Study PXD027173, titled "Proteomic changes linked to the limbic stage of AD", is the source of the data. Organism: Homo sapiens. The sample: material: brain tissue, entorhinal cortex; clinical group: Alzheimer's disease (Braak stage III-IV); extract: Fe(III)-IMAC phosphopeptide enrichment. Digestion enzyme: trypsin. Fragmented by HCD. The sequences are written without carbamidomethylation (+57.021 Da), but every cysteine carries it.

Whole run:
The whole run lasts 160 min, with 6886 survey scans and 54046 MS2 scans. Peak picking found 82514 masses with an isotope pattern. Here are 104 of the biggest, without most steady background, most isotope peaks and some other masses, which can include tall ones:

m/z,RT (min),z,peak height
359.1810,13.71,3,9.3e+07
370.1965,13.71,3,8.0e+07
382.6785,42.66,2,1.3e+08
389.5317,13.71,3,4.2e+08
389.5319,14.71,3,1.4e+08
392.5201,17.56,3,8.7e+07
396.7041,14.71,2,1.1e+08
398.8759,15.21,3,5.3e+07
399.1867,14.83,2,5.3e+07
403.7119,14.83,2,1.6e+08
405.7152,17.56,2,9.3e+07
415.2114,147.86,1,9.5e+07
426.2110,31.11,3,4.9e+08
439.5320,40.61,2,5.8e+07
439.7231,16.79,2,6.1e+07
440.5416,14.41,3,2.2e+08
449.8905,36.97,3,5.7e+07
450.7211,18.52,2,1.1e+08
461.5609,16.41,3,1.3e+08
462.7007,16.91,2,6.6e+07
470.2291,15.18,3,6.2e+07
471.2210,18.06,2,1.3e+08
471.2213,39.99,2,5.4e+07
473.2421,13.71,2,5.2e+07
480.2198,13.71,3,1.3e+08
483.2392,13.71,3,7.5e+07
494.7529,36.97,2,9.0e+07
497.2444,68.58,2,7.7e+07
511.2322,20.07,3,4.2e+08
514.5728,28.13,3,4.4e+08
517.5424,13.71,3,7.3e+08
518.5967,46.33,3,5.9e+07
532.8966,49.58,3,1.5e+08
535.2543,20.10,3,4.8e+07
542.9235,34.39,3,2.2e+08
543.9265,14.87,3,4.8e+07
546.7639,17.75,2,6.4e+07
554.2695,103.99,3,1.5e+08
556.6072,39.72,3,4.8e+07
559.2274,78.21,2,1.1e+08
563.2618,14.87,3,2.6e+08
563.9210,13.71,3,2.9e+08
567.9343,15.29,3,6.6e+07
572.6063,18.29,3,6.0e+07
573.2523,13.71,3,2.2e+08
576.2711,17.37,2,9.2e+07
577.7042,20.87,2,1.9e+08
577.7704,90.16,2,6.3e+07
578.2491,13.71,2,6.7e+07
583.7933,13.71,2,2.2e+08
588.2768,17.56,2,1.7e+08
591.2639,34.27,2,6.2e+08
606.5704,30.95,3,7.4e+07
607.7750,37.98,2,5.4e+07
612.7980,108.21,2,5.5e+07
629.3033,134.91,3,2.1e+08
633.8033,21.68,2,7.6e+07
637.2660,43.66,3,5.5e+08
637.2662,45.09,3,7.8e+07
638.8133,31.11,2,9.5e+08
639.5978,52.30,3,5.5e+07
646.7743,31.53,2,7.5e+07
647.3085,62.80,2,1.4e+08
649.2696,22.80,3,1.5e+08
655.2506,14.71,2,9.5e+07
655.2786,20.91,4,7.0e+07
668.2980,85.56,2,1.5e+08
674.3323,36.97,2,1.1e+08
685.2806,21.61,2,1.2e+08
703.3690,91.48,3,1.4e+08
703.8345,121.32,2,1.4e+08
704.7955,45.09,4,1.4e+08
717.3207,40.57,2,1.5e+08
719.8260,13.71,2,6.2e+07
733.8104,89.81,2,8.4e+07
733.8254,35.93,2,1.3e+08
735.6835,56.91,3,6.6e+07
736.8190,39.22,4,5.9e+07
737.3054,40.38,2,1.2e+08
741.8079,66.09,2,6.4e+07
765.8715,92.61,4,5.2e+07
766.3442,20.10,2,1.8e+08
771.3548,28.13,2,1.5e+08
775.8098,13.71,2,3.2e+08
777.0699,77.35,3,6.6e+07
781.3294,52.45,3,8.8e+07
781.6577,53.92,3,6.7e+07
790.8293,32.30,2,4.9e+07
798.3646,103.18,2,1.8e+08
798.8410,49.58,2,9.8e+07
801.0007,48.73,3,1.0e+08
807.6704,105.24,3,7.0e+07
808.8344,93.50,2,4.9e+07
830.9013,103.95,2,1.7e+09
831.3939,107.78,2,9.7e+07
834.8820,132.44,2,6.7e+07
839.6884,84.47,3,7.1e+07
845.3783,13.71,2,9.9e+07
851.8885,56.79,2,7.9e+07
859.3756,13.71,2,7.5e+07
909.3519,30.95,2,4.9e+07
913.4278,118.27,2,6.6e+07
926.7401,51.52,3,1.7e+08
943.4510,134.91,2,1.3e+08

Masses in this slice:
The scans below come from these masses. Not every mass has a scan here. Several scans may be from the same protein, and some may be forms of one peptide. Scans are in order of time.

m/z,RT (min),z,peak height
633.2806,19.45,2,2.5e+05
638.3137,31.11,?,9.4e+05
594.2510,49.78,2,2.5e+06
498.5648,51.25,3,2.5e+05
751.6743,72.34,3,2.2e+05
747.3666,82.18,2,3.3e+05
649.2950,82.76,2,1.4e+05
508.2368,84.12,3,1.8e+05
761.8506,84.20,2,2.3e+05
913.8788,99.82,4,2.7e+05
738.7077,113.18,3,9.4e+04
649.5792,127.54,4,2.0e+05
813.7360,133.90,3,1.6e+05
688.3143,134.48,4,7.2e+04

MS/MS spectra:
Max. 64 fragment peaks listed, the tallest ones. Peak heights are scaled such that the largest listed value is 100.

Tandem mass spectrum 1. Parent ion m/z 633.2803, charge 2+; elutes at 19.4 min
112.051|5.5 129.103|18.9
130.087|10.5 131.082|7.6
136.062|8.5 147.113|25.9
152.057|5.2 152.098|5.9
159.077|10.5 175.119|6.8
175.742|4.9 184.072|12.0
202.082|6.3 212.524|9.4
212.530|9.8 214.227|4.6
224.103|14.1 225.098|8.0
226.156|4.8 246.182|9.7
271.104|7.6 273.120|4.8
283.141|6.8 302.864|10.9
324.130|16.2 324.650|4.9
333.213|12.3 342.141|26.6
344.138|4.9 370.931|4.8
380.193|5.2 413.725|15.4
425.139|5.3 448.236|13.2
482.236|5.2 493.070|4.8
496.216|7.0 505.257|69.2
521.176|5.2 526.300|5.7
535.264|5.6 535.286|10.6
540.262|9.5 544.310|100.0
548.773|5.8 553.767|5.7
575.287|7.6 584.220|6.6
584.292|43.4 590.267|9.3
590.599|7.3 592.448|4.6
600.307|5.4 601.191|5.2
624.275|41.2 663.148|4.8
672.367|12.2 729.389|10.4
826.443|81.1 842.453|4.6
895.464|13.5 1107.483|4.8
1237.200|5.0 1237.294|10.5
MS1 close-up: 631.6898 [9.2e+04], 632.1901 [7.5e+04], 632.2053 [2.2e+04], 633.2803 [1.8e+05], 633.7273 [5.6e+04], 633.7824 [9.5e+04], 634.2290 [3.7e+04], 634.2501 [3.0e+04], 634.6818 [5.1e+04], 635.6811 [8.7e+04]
Likeliest peptide: ASNS[Phospho]PGQPNSVK 99%
Source protein: RNA-binding protein 25 (RBM25, P49756)
Fragment assignments: {"147.113": "y1", "246.182": "y2", "333.213": "y3", "544.310": "y5", "672.367": "y6", "729.389": "y7", "826.443": "y8", "413.725": "y8(2+)", "1107.483": "y10", "159.077": "b2", "273.120": "b3", "129.103": "y1-18", "130.087": "y1-17", "526.300": "y5-18", "895.464": "y9-98", "448.236": "y9-98(2+)", "505.257": "y10-98(2+)", "548.773": "y11-98(2+)", "342.141": "b4-98", "496.216": "b6-98", "131.082": "a2", "584.292": "p-98(2+)", "624.275": "p-18(2+)", "184.072": "int. SN-18", "202.082": "int. SN", "283.141": "int. PGQ", "380.193": "int. PGQP"}

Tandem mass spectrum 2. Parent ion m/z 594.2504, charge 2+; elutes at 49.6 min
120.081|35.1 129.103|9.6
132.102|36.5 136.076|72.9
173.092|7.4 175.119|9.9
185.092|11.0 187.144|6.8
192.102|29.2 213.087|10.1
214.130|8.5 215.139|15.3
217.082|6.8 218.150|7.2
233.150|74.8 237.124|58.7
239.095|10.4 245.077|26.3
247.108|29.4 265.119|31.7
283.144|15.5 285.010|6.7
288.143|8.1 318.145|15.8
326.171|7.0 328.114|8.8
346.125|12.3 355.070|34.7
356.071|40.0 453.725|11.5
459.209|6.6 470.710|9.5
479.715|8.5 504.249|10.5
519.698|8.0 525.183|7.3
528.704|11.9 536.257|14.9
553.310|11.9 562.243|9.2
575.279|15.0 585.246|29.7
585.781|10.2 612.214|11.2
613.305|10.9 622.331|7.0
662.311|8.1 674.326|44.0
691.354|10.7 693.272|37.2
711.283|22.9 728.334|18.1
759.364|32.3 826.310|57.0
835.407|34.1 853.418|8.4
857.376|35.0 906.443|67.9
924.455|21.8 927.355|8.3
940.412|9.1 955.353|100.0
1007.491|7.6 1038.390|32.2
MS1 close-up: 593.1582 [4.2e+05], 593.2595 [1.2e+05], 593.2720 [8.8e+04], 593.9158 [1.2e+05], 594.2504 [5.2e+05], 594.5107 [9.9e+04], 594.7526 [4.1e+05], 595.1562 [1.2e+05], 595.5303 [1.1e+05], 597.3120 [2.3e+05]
Likeliest peptide: RGS[Phospho]SGSVDETL 50%; alternatively RGSS[Phospho]GSVDETL 40%
Source protein: Reticulon-4 (RTN4, Q9NQC3)
Fragment assignments, assuming the first: {"132.102": "y1", "233.150": "y2", "214.130": "b2", "525.183": "b5", "612.214": "b6", "711.283": "b7", "826.310": "b8", "955.353": "b9", "528.704": "b10(2+)", "215.139": "y2-18", "459.209": "y4-18", "613.305": "b7-98", "693.272": "b7-18", "728.334": "b8-98", "857.376": "b9-98", "1038.390": "b10-18", "479.715": "b10-98(2+)", "519.698": "b10-18(2+)", "927.355": "a9", "585.246": "p-18(2+)", "328.114": "int. DET-18", "346.125": "int. DET"}

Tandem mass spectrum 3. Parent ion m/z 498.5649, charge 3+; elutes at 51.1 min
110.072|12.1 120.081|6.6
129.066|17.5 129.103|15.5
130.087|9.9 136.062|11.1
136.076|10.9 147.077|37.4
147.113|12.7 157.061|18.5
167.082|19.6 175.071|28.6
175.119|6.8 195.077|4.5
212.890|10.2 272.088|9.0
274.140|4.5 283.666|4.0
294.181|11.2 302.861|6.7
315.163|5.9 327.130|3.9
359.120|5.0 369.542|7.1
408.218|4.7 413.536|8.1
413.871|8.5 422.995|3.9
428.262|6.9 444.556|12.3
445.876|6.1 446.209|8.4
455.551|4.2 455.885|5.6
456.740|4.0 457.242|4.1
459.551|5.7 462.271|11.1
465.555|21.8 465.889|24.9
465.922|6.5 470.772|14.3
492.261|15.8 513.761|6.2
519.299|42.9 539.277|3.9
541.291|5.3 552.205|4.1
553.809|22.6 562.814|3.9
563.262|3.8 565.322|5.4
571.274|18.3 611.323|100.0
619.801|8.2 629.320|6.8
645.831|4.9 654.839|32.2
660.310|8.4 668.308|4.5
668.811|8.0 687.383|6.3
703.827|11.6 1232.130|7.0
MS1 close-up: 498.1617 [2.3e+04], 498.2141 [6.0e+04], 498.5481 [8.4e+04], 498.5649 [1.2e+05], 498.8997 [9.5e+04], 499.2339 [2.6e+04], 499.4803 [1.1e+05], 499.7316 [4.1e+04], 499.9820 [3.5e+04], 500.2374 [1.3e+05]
Likeliest peptide: SSDS[Phospho]PPRPQPAFK 99%
Source protein: Reticulon-4 (RTN4, Q9NQC3)
Fragment assignments: {"147.113": "y1", "294.181": "y2", "462.271": "y4", "687.383": "y6", "470.772": "y8(2+)", "519.299": "y9(2+)", "660.310": "y11(2+)", "703.827": "y12(2+)", "175.071": "b2", "129.103": "y1-18", "130.087": "y1-17", "553.809": "y10-98(2+)", "611.323": "y11-98(2+)", "654.839": "y12-98(2+)", "157.061": "b2-18", "272.088": "b3-18", "359.120": "b4-98", "147.077": "a2", "120.081": "imm. F"}

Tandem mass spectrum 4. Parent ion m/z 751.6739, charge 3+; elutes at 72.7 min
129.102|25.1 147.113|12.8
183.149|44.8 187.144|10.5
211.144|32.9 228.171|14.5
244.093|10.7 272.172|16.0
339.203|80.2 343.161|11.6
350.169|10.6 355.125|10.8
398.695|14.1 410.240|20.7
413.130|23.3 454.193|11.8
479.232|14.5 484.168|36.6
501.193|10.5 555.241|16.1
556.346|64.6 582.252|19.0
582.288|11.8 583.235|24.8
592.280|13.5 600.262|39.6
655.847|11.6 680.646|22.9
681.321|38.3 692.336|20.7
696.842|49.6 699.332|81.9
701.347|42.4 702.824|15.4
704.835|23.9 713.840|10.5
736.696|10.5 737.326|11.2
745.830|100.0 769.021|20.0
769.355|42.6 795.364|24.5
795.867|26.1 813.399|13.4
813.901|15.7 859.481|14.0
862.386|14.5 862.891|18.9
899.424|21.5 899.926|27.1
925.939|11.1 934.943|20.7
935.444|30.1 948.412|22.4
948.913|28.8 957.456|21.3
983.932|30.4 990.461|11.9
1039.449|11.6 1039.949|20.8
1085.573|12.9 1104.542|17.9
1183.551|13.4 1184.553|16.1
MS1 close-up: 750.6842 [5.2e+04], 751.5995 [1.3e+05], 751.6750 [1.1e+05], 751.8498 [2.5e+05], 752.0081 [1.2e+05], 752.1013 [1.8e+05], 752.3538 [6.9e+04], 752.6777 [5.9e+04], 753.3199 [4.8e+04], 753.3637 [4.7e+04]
Likeliest peptide: GSSDGFIVPPNKDGT[Phospho]PPEGSSK 60%
Source protein: Adhesion G protein-coupled receptor L3 (ADGRL3, Q9HAR2), if the peptide is right
Fragment assignments: {"147.113": "y1", "701.347": "y7", "745.830": "y14(2+)", "795.364": "y15(2+)", "129.102": "y1-18", "696.842": "y14-98(2+)", "795.867": "y15(2+) 13C"}

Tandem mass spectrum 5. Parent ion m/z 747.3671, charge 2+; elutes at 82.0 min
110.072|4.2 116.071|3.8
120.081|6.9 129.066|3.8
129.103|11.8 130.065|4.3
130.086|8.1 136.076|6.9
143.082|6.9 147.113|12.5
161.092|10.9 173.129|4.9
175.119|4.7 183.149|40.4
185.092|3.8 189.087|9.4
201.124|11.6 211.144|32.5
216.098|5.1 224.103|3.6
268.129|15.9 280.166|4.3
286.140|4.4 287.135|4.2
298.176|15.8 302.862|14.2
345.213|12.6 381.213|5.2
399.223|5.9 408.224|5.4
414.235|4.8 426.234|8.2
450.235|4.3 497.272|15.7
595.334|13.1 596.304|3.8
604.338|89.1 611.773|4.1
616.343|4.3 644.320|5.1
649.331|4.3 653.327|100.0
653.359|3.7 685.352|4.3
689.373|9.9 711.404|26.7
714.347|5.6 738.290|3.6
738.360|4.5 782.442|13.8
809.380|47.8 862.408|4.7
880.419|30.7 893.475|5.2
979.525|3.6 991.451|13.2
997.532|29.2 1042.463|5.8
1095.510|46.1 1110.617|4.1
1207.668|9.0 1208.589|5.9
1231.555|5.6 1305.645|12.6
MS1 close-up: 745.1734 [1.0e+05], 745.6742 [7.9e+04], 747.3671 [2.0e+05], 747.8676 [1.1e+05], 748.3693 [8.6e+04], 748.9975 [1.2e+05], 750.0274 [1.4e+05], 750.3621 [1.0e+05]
Likeliest peptide: STPLSQAPSLS[Phospho]PTK 95%; alternatively STPLSQAPS[Phospho]LSPTK 5%
Source protein: Muscular LMNA-interacting protein (MLIP, Q5VWP3)
Fragment assignments, assuming the first: {"147.113": "y1", "345.213": "y3", "809.380": "y7", "880.419": "y8", "1095.510": "y10", "1208.589": "y11", "1305.645": "y12", "653.327": "y12(2+)", "189.087": "b2", "286.140": "b3", "399.223": "b4", "685.352": "b7", "129.103": "y1-18", "130.086": "y1-17", "414.235": "y4-98", "711.404": "y7-98", "782.442": "y8-98", "862.408": "y8-18", "991.451": "y9-17", "997.532": "y10-98", "1110.617": "y11-98", "1207.668": "y12-98", "604.338": "y12-98(2+)", "644.320": "y12-18(2+)", "268.129": "b3-18", "381.213": "b4-18", "596.304": "b6-18", "161.092": "a2", "738.360": "p-18(2+)", "173.129": "int. LS-28", "183.149": "int. PL-28", "185.092": "int. PS", "201.124": "int. LS", "211.144": "int. PL", "216.098": "int. SQ", "280.166": "int. PLS-18", "287.135": "int. SQA", "298.176": "int. PLS", "426.234": "int. PLSQ", "497.272": "int. PLSQA"}

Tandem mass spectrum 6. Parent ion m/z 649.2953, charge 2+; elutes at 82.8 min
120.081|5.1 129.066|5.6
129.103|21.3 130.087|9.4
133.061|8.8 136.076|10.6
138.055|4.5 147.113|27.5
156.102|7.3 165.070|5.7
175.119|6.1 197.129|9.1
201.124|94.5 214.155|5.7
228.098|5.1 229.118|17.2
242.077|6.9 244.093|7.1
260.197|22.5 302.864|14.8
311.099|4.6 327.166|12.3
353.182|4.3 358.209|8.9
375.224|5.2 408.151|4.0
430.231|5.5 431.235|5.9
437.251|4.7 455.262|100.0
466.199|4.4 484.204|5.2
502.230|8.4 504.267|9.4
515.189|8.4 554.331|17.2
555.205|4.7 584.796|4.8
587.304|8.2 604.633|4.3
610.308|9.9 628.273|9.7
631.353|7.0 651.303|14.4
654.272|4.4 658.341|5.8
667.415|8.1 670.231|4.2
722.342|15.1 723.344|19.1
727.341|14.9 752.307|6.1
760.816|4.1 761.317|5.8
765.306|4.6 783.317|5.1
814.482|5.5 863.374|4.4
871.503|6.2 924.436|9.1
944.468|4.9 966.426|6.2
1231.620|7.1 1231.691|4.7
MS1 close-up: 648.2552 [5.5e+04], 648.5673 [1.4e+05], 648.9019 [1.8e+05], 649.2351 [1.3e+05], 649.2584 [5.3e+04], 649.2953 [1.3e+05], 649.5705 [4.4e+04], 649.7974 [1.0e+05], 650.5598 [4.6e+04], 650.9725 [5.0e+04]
Likeliest peptide: GSS[Phospho]DGFIVPPNK 70%; alternatively GS[Phospho]SDGFIVPPNK 30%
Source protein: Adhesion G protein-coupled receptor L3 (ADGRL3, Q9HAR2)
Fragment assignments, assuming the first: {"147.113": "y1", "358.209": "y3", "455.262": "y4", "554.331": "y5", "667.415": "y6", "814.482": "y7", "871.503": "y8", "129.103": "y1-18", "130.087": "y1-17", "437.251": "y4-18", "120.081": "imm. F"}

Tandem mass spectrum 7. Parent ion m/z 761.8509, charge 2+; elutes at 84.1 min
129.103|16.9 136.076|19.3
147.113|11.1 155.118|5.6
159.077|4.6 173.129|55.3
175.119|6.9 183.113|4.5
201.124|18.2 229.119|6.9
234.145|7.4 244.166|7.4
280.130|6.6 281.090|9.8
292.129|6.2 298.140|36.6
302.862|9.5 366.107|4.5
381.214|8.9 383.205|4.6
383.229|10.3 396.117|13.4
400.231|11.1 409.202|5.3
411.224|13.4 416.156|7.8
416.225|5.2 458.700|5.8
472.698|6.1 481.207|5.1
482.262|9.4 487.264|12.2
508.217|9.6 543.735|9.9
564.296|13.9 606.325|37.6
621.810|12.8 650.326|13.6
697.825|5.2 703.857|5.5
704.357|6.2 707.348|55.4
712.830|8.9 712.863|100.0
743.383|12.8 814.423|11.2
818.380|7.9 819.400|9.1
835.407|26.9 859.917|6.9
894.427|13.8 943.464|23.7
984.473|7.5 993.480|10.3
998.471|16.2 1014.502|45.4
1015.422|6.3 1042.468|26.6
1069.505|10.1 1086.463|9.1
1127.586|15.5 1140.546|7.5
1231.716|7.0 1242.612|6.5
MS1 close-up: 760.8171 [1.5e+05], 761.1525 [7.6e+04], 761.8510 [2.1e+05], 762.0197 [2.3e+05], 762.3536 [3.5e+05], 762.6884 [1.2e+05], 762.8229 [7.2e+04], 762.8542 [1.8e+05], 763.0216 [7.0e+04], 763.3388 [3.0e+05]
Likeliest peptide: S[Phospho]LDIAEAHPQFSK 99%
Source protein: Isoform 4 of Serine/threonine-protein kinase BRSK2 (BRSK2, Q8IWQ3-4)
Fragment assignments: {"147.113": "y1", "234.145": "y2", "381.214": "y3", "606.325": "y5", "743.383": "y6", "814.423": "y7", "943.464": "y8", "1014.502": "y9", "1127.586": "y10", "564.296": "y10(2+)", "1242.612": "y11", "621.810": "y11(2+)", "281.090": "b2", "396.117": "b3", "129.103": "y1-18", "183.113": "b2-98", "298.140": "b3-98", "411.224": "b4-98", "482.262": "b5-98", "819.400": "b8-98", "712.863": "p-98(2+)", "201.124": "int. LD-28", "229.119": "int. LD"}

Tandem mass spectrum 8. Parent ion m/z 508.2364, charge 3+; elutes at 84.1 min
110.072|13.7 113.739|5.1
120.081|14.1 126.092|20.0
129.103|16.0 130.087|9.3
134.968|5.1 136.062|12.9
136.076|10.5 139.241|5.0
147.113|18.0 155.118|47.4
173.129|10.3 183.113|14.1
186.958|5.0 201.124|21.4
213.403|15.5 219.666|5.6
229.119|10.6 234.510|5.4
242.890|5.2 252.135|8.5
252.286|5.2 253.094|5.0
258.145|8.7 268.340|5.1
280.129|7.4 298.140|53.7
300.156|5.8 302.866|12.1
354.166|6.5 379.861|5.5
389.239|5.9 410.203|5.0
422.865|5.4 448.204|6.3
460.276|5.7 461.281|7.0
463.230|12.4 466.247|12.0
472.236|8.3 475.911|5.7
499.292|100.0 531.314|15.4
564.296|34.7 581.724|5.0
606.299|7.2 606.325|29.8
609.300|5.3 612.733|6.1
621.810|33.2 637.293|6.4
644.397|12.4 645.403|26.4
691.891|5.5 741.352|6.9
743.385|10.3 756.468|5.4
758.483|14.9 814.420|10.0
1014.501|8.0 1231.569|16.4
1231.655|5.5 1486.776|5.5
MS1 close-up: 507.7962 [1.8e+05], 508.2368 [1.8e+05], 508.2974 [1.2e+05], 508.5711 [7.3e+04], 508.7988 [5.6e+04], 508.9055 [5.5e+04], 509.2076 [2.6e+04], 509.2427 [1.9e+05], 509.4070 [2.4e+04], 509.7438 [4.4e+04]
Same neutral mass as scan 7, at another charge and at about the same time. The peaks in common include that scan's y1, y5, y6, y7, y9, y10(2+) and y11(2+).
Likeliest peptide: S[Phospho]LDIAEAHPQFSK 99%
Source protein: Isoform 4 of Serine/threonine-protein kinase BRSK2 (BRSK2, Q8IWQ3-4)
Fragment assignments: {"147.113": "y1", "606.325": "y5", "743.385": "y6", "814.420": "y7", "472.236": "y8(2+)", "1014.501": "y9", "564.296": "y10(2+)", "621.810": "y11(2+)", "129.103": "y1-18", "130.087": "y1-17", "463.230": "y8-18(2+)", "183.113": "b2-98", "298.140": "b3-98", "410.203": "b8-98(2+)", "253.094": "a2", "300.156": "int. DIA", "110.072": "imm. H", "120.081": "imm. F"}
Another precursor seems to contribute: QEILAALEK (2+), giving y3 389.239, y4 460.276, y5 531.314, y6 644.397

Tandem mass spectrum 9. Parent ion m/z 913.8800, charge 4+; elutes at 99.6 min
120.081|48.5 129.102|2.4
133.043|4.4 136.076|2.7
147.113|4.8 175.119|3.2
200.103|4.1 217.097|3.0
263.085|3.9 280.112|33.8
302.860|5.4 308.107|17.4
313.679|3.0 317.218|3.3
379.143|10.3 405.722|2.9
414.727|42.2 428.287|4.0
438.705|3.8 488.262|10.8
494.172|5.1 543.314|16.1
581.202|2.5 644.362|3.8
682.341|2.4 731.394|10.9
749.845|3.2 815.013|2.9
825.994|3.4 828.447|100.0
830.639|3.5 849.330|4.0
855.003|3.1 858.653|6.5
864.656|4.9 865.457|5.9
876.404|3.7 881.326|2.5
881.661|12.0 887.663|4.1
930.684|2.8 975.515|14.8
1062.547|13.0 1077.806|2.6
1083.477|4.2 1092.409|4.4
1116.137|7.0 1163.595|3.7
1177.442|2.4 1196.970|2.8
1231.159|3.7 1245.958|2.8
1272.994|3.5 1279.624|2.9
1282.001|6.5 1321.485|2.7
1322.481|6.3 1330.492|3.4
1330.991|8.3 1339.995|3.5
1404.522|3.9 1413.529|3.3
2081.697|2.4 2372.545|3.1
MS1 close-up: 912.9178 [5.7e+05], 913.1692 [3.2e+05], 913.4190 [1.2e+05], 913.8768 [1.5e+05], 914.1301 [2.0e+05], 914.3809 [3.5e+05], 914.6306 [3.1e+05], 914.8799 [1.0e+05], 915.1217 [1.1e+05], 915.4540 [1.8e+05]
Likeliest peptide: CFADSLEQTNHEKDSES[Phospho]SNDDTSFPSTPEGIK 25%; alternatively CFADSLEQTNHEKDS[Phospho]ESSNDDTSFPSTPEGIK 25%; alternatively CFADSLEQTNHEKDSESS[Phospho]NDDTSFPSTPEGIK 25%; alternatively CFADSLEQT[Phospho]NHEKDSESSNDDTSFPSTPEGIK 10%
Source protein: Reticulon-4 (RTN4, Q9NQC3)
Fragment assignments, assuming the first: {"147.113": "y1", "317.218": "y3", "543.314": "y5", "644.362": "y6", "731.394": "y7", "828.447": "y8", "414.727": "y8(2+)", "975.515": "y9", "488.262": "y9(2+)", "1062.547": "y10", "1163.595": "y11", "308.107": "b2", "379.143": "b3", "494.172": "b4", "581.202": "b5", "830.639": "b21(3+)", "129.102": "y1-18", "313.679": "y6-18(2+)", "405.722": "y8-18(2+)", "1330.492": "b23-18(2+)", "1330.991": "b23-17(2+)", "1404.522": "b24-17(2+)", "133.043": "a1", "280.112": "a2", "120.081": "imm. F"}

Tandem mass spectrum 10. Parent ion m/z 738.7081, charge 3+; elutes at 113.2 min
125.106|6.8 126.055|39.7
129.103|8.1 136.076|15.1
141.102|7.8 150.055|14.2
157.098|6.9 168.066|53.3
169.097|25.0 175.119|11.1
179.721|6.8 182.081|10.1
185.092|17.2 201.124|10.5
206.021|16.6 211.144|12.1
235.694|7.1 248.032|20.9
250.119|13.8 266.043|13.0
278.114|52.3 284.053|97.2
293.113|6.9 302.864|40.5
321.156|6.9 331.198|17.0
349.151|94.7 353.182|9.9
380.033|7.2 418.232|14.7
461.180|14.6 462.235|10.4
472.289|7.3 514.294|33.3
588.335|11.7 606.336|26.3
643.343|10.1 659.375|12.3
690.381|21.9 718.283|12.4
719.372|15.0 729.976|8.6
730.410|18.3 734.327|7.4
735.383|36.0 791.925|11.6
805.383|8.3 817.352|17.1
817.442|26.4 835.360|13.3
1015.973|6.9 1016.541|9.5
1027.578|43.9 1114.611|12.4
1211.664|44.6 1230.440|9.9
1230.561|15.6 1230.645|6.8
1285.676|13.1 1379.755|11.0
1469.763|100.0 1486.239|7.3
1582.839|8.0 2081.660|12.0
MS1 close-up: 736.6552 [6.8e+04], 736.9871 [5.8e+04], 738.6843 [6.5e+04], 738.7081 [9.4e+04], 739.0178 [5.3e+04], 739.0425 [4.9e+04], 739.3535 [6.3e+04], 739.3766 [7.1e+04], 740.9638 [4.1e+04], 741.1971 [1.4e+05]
Likeliest peptide: PS[Phospho]PVSSTVPAPSPLSAAAVSPSK 70%; alternatively PSPVS[Phospho]STVPAPSPLSAAAVSPSK 20%; alternatively PSPVSS[Phospho]TVPAPSPLSAAAVSPSK 10%
Source protein: Reticulon-4 (RTN4, Q9NQC3)
Fragment assignments, assuming the first: {"331.198": "y3", "418.232": "y4", "588.335": "y6", "659.375": "y7", "730.410": "y8", "817.442": "y9", "1027.578": "y11", "514.294": "y11(2+)", "1114.611": "y12", "1211.664": "y13", "606.336": "y13(2+)", "1379.755": "y15", "690.381": "y15(2+)", "461.180": "b4", "835.360": "b8", "129.103": "y1-18", "157.098": "y3-18(2+)", "718.283": "b7-18", "817.352": "b8-18", "353.182": "int. PAPS"}

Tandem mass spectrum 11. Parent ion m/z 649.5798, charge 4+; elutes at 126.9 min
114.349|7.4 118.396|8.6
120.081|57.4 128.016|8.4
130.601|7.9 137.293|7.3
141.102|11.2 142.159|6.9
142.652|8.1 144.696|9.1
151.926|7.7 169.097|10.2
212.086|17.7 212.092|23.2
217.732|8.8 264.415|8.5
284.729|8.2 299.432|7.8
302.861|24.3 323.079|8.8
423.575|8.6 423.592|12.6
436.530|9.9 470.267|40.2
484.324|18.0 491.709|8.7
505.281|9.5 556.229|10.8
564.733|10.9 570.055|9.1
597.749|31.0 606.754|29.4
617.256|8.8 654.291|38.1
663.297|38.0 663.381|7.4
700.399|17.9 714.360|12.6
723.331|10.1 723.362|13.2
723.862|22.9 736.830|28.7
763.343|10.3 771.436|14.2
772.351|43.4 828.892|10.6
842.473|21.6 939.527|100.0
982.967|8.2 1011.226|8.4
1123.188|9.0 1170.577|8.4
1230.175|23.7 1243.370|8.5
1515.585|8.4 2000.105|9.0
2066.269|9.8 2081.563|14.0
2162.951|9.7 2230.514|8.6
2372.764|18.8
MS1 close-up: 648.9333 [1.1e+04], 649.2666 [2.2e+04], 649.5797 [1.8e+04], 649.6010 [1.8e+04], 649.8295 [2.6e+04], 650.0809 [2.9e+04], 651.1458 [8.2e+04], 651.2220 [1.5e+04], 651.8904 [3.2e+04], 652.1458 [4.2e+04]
Likeliest peptide: RRGSSGS[Phospho]VDETLFALPAASEPVIR 35%; alternatively RRGS[Phospho]SGSVDETLFALPAASEPVIR 30%; alternatively RRGSS[Phospho]GSVDETLFALPAASEPVIR 25%
Source protein: Reticulon-4 (RTN4, Q9NQC3)
Fragment assignments, assuming the first: {"484.324": "y4", "700.399": "y6", "771.436": "y7", "842.473": "y8", "939.527": "y9", "470.267": "y9(2+)", "491.709": "b9(2+)", "556.229": "b10(2+)", "606.754": "b11(2+)", "663.297": "b12(2+)", "736.830": "b13(2+)", "772.351": "b14(2+)", "828.892": "b15(2+)", "597.749": "b11-18(2+)", "654.291": "b12-18(2+)", "723.362": "b14-98(2+)", "763.343": "b14-18(2+)", "982.967": "b19-18(2+)", "141.102": "int. PA-28", "169.097": "int. PA", "120.081": "imm. F", "723.862": "b14-98(2+) 13C"}

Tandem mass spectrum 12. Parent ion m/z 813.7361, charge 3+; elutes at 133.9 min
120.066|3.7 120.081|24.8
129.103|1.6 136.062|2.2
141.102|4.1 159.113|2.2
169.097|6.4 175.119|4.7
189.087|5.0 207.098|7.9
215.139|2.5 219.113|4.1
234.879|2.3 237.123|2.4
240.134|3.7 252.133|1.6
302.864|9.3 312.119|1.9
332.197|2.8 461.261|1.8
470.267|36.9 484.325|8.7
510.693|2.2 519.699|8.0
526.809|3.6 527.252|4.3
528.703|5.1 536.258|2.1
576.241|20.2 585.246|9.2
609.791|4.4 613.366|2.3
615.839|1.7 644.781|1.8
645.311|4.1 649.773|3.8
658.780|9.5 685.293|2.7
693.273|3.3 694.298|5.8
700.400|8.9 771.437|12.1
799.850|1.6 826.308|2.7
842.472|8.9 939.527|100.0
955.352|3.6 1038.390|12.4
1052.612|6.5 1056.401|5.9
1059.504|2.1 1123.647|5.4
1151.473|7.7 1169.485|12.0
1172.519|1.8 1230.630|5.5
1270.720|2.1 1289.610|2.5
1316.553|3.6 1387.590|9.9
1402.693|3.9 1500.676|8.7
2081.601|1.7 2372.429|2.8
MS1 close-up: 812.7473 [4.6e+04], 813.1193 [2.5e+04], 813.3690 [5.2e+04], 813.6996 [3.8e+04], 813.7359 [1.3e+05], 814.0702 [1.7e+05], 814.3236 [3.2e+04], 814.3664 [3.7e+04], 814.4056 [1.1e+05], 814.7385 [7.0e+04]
Likeliest peptide: RGSS[Phospho]GSVDETLFALPAASEPVIR 35%; alternatively RGS[Phospho]SGSVDETLFALPAASEPVIR 35%; alternatively RGSSGS[Phospho]VDETLFALPAASEPVIR 25%
Source protein: Reticulon-4 (RTN4, Q9NQC3)
Fragment assignments, assuming the first: {"175.119": "y1", "484.325": "y4", "613.366": "y5", "700.400": "y6", "771.437": "y7", "842.472": "y8", "939.527": "y9", "470.267": "y9(2+)", "1052.612": "y10", "526.809": "y10(2+)", "1123.647": "y11", "1270.720": "y12", "826.308": "b8", "955.352": "b9", "1056.401": "b10", "528.703": "b10(2+)", "1169.485": "b11", "585.246": "b11(2+)", "1316.553": "b12", "658.780": "b12(2+)", "1387.590": "b13", "694.298": "b13(2+)", "1500.676": "b14", "461.261": "y9-18(2+)", "693.273": "b7-18", "1038.390": "b10-18", "519.699": "b10-18(2+)", "1151.473": "b11-18", "536.258": "b11-98(2+)", "576.241": "b11-18(2+)", "609.791": "b12-98(2+)", "649.773": "b12-18(2+)", "1289.610": "b13-98", "645.311": "b13-98(2+)", "685.293": "b13-18(2+)", "1402.693": "b14-98", "141.102": "int. PA-28", "169.097": "int. PA", "215.139": "int. TL", "219.113": "int. FA", "240.134": "int. PAA", "332.197": "int. LFA", "120.081": "imm. F"}

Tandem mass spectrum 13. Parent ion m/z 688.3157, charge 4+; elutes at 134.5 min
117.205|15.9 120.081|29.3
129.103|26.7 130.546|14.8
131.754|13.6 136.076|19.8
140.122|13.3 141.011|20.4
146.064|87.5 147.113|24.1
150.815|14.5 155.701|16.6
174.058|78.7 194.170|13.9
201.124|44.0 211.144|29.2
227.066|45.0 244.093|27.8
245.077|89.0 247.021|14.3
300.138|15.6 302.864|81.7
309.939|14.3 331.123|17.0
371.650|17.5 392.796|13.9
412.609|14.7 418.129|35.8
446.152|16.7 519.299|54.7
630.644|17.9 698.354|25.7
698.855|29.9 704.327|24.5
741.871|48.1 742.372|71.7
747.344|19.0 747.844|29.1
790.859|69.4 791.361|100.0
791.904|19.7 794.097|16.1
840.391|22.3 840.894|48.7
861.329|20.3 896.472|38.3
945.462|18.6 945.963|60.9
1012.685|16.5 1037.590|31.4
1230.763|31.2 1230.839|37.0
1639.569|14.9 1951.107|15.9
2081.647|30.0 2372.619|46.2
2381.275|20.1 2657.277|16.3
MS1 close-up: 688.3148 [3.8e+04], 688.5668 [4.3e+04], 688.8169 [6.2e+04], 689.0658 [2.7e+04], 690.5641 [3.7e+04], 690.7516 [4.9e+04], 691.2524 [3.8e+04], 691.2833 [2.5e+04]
Likeliest peptide: [Acetyl]-MEDLDQSPLVSSSDS[Phospho]PPRPQPAFK 40%; alternatively [Acetyl]-MEDLDQSPLVSSS[Phospho]DSPPRPQPAFK 30%; alternatively [Acetyl]-MEDLDQSPLVSS[Phospho]SDSPPRPQPAFK 15%
Source protein: Reticulon-4 (RTN4, Q9NQC3)
Fragment assignments, assuming the first: {"147.113": "y1", "1037.590": "y9", "519.299": "y9(2+)", "747.344": "y13(2+)", "790.859": "y14(2+)", "840.391": "y15(2+)", "945.462": "y17(2+)", "630.644": "y17(3+)", "174.058": "b1", "418.129": "b3", "861.329": "b7", "129.103": "y1-18", "698.354": "y13-98(2+)", "741.871": "y14-98(2+)", "896.472": "y17-98(2+)", "146.064": "a1", "331.123": "int. DQS", "120.081": "imm. F", "698.855": "y13-98(2+) 13C", "742.372": "y14-98(2+) 13C", "747.844": "y13(2+) 13C", "791.361": "y14(2+) 13C"}

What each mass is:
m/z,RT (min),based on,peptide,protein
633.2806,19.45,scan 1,ASNS[Phospho]PGQPNSVK,RBM25
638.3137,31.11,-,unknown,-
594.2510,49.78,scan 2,RGS[Phospho]SGSVDETL (site uncertain),RTN4
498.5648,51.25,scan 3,SSDS[Phospho]PPRPQPAFK,RTN4
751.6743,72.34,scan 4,GSSDGFIVPPNKDGT[Phospho]PPEGSSK (uncertain),"ADGRL3, if the peptide is right"
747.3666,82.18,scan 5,STPLSQAPSLS[Phospho]PTK (site uncertain),MLIP
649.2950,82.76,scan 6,GSS[Phospho]DGFIVPPNK (site uncertain),ADGRL3
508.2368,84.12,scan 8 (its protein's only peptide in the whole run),S[Phospho]LDIAEAHPQFSK,BRSK2 (rests on one peptide)
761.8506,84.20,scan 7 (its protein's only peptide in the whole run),S[Phospho]LDIAEAHPQFSK,BRSK2 (rests on one peptide)
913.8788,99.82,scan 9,CFADSLEQTNHEKDSES[Phospho]SNDDTSFPSTPEGIK (site uncertain),RTN4
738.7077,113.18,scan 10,PS[Phospho]PVSSTVPAPSPLSAAAVSPSK (site uncertain),RTN4
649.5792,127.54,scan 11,RRGSSGS[Phospho]VDETLFALPAASEPVIR (site uncertain),RTN4
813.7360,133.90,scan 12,RGSS[Phospho]GSVDETLFALPAASEPVIR (site uncertain),RTN4
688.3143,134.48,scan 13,[Acetyl]-MEDLDQSPLVSSSDS[Phospho]PPRPQPAFK (site uncertain),RTN4

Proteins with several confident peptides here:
- Scans 2, 3, 9, 10, 11, 12 and 13: 7 peptides of Reticulon-4 (RTN4, Q9NQC3). These scans cover residues 1-24, 110-132, 178-201 and 424-455 of its 1192 residues.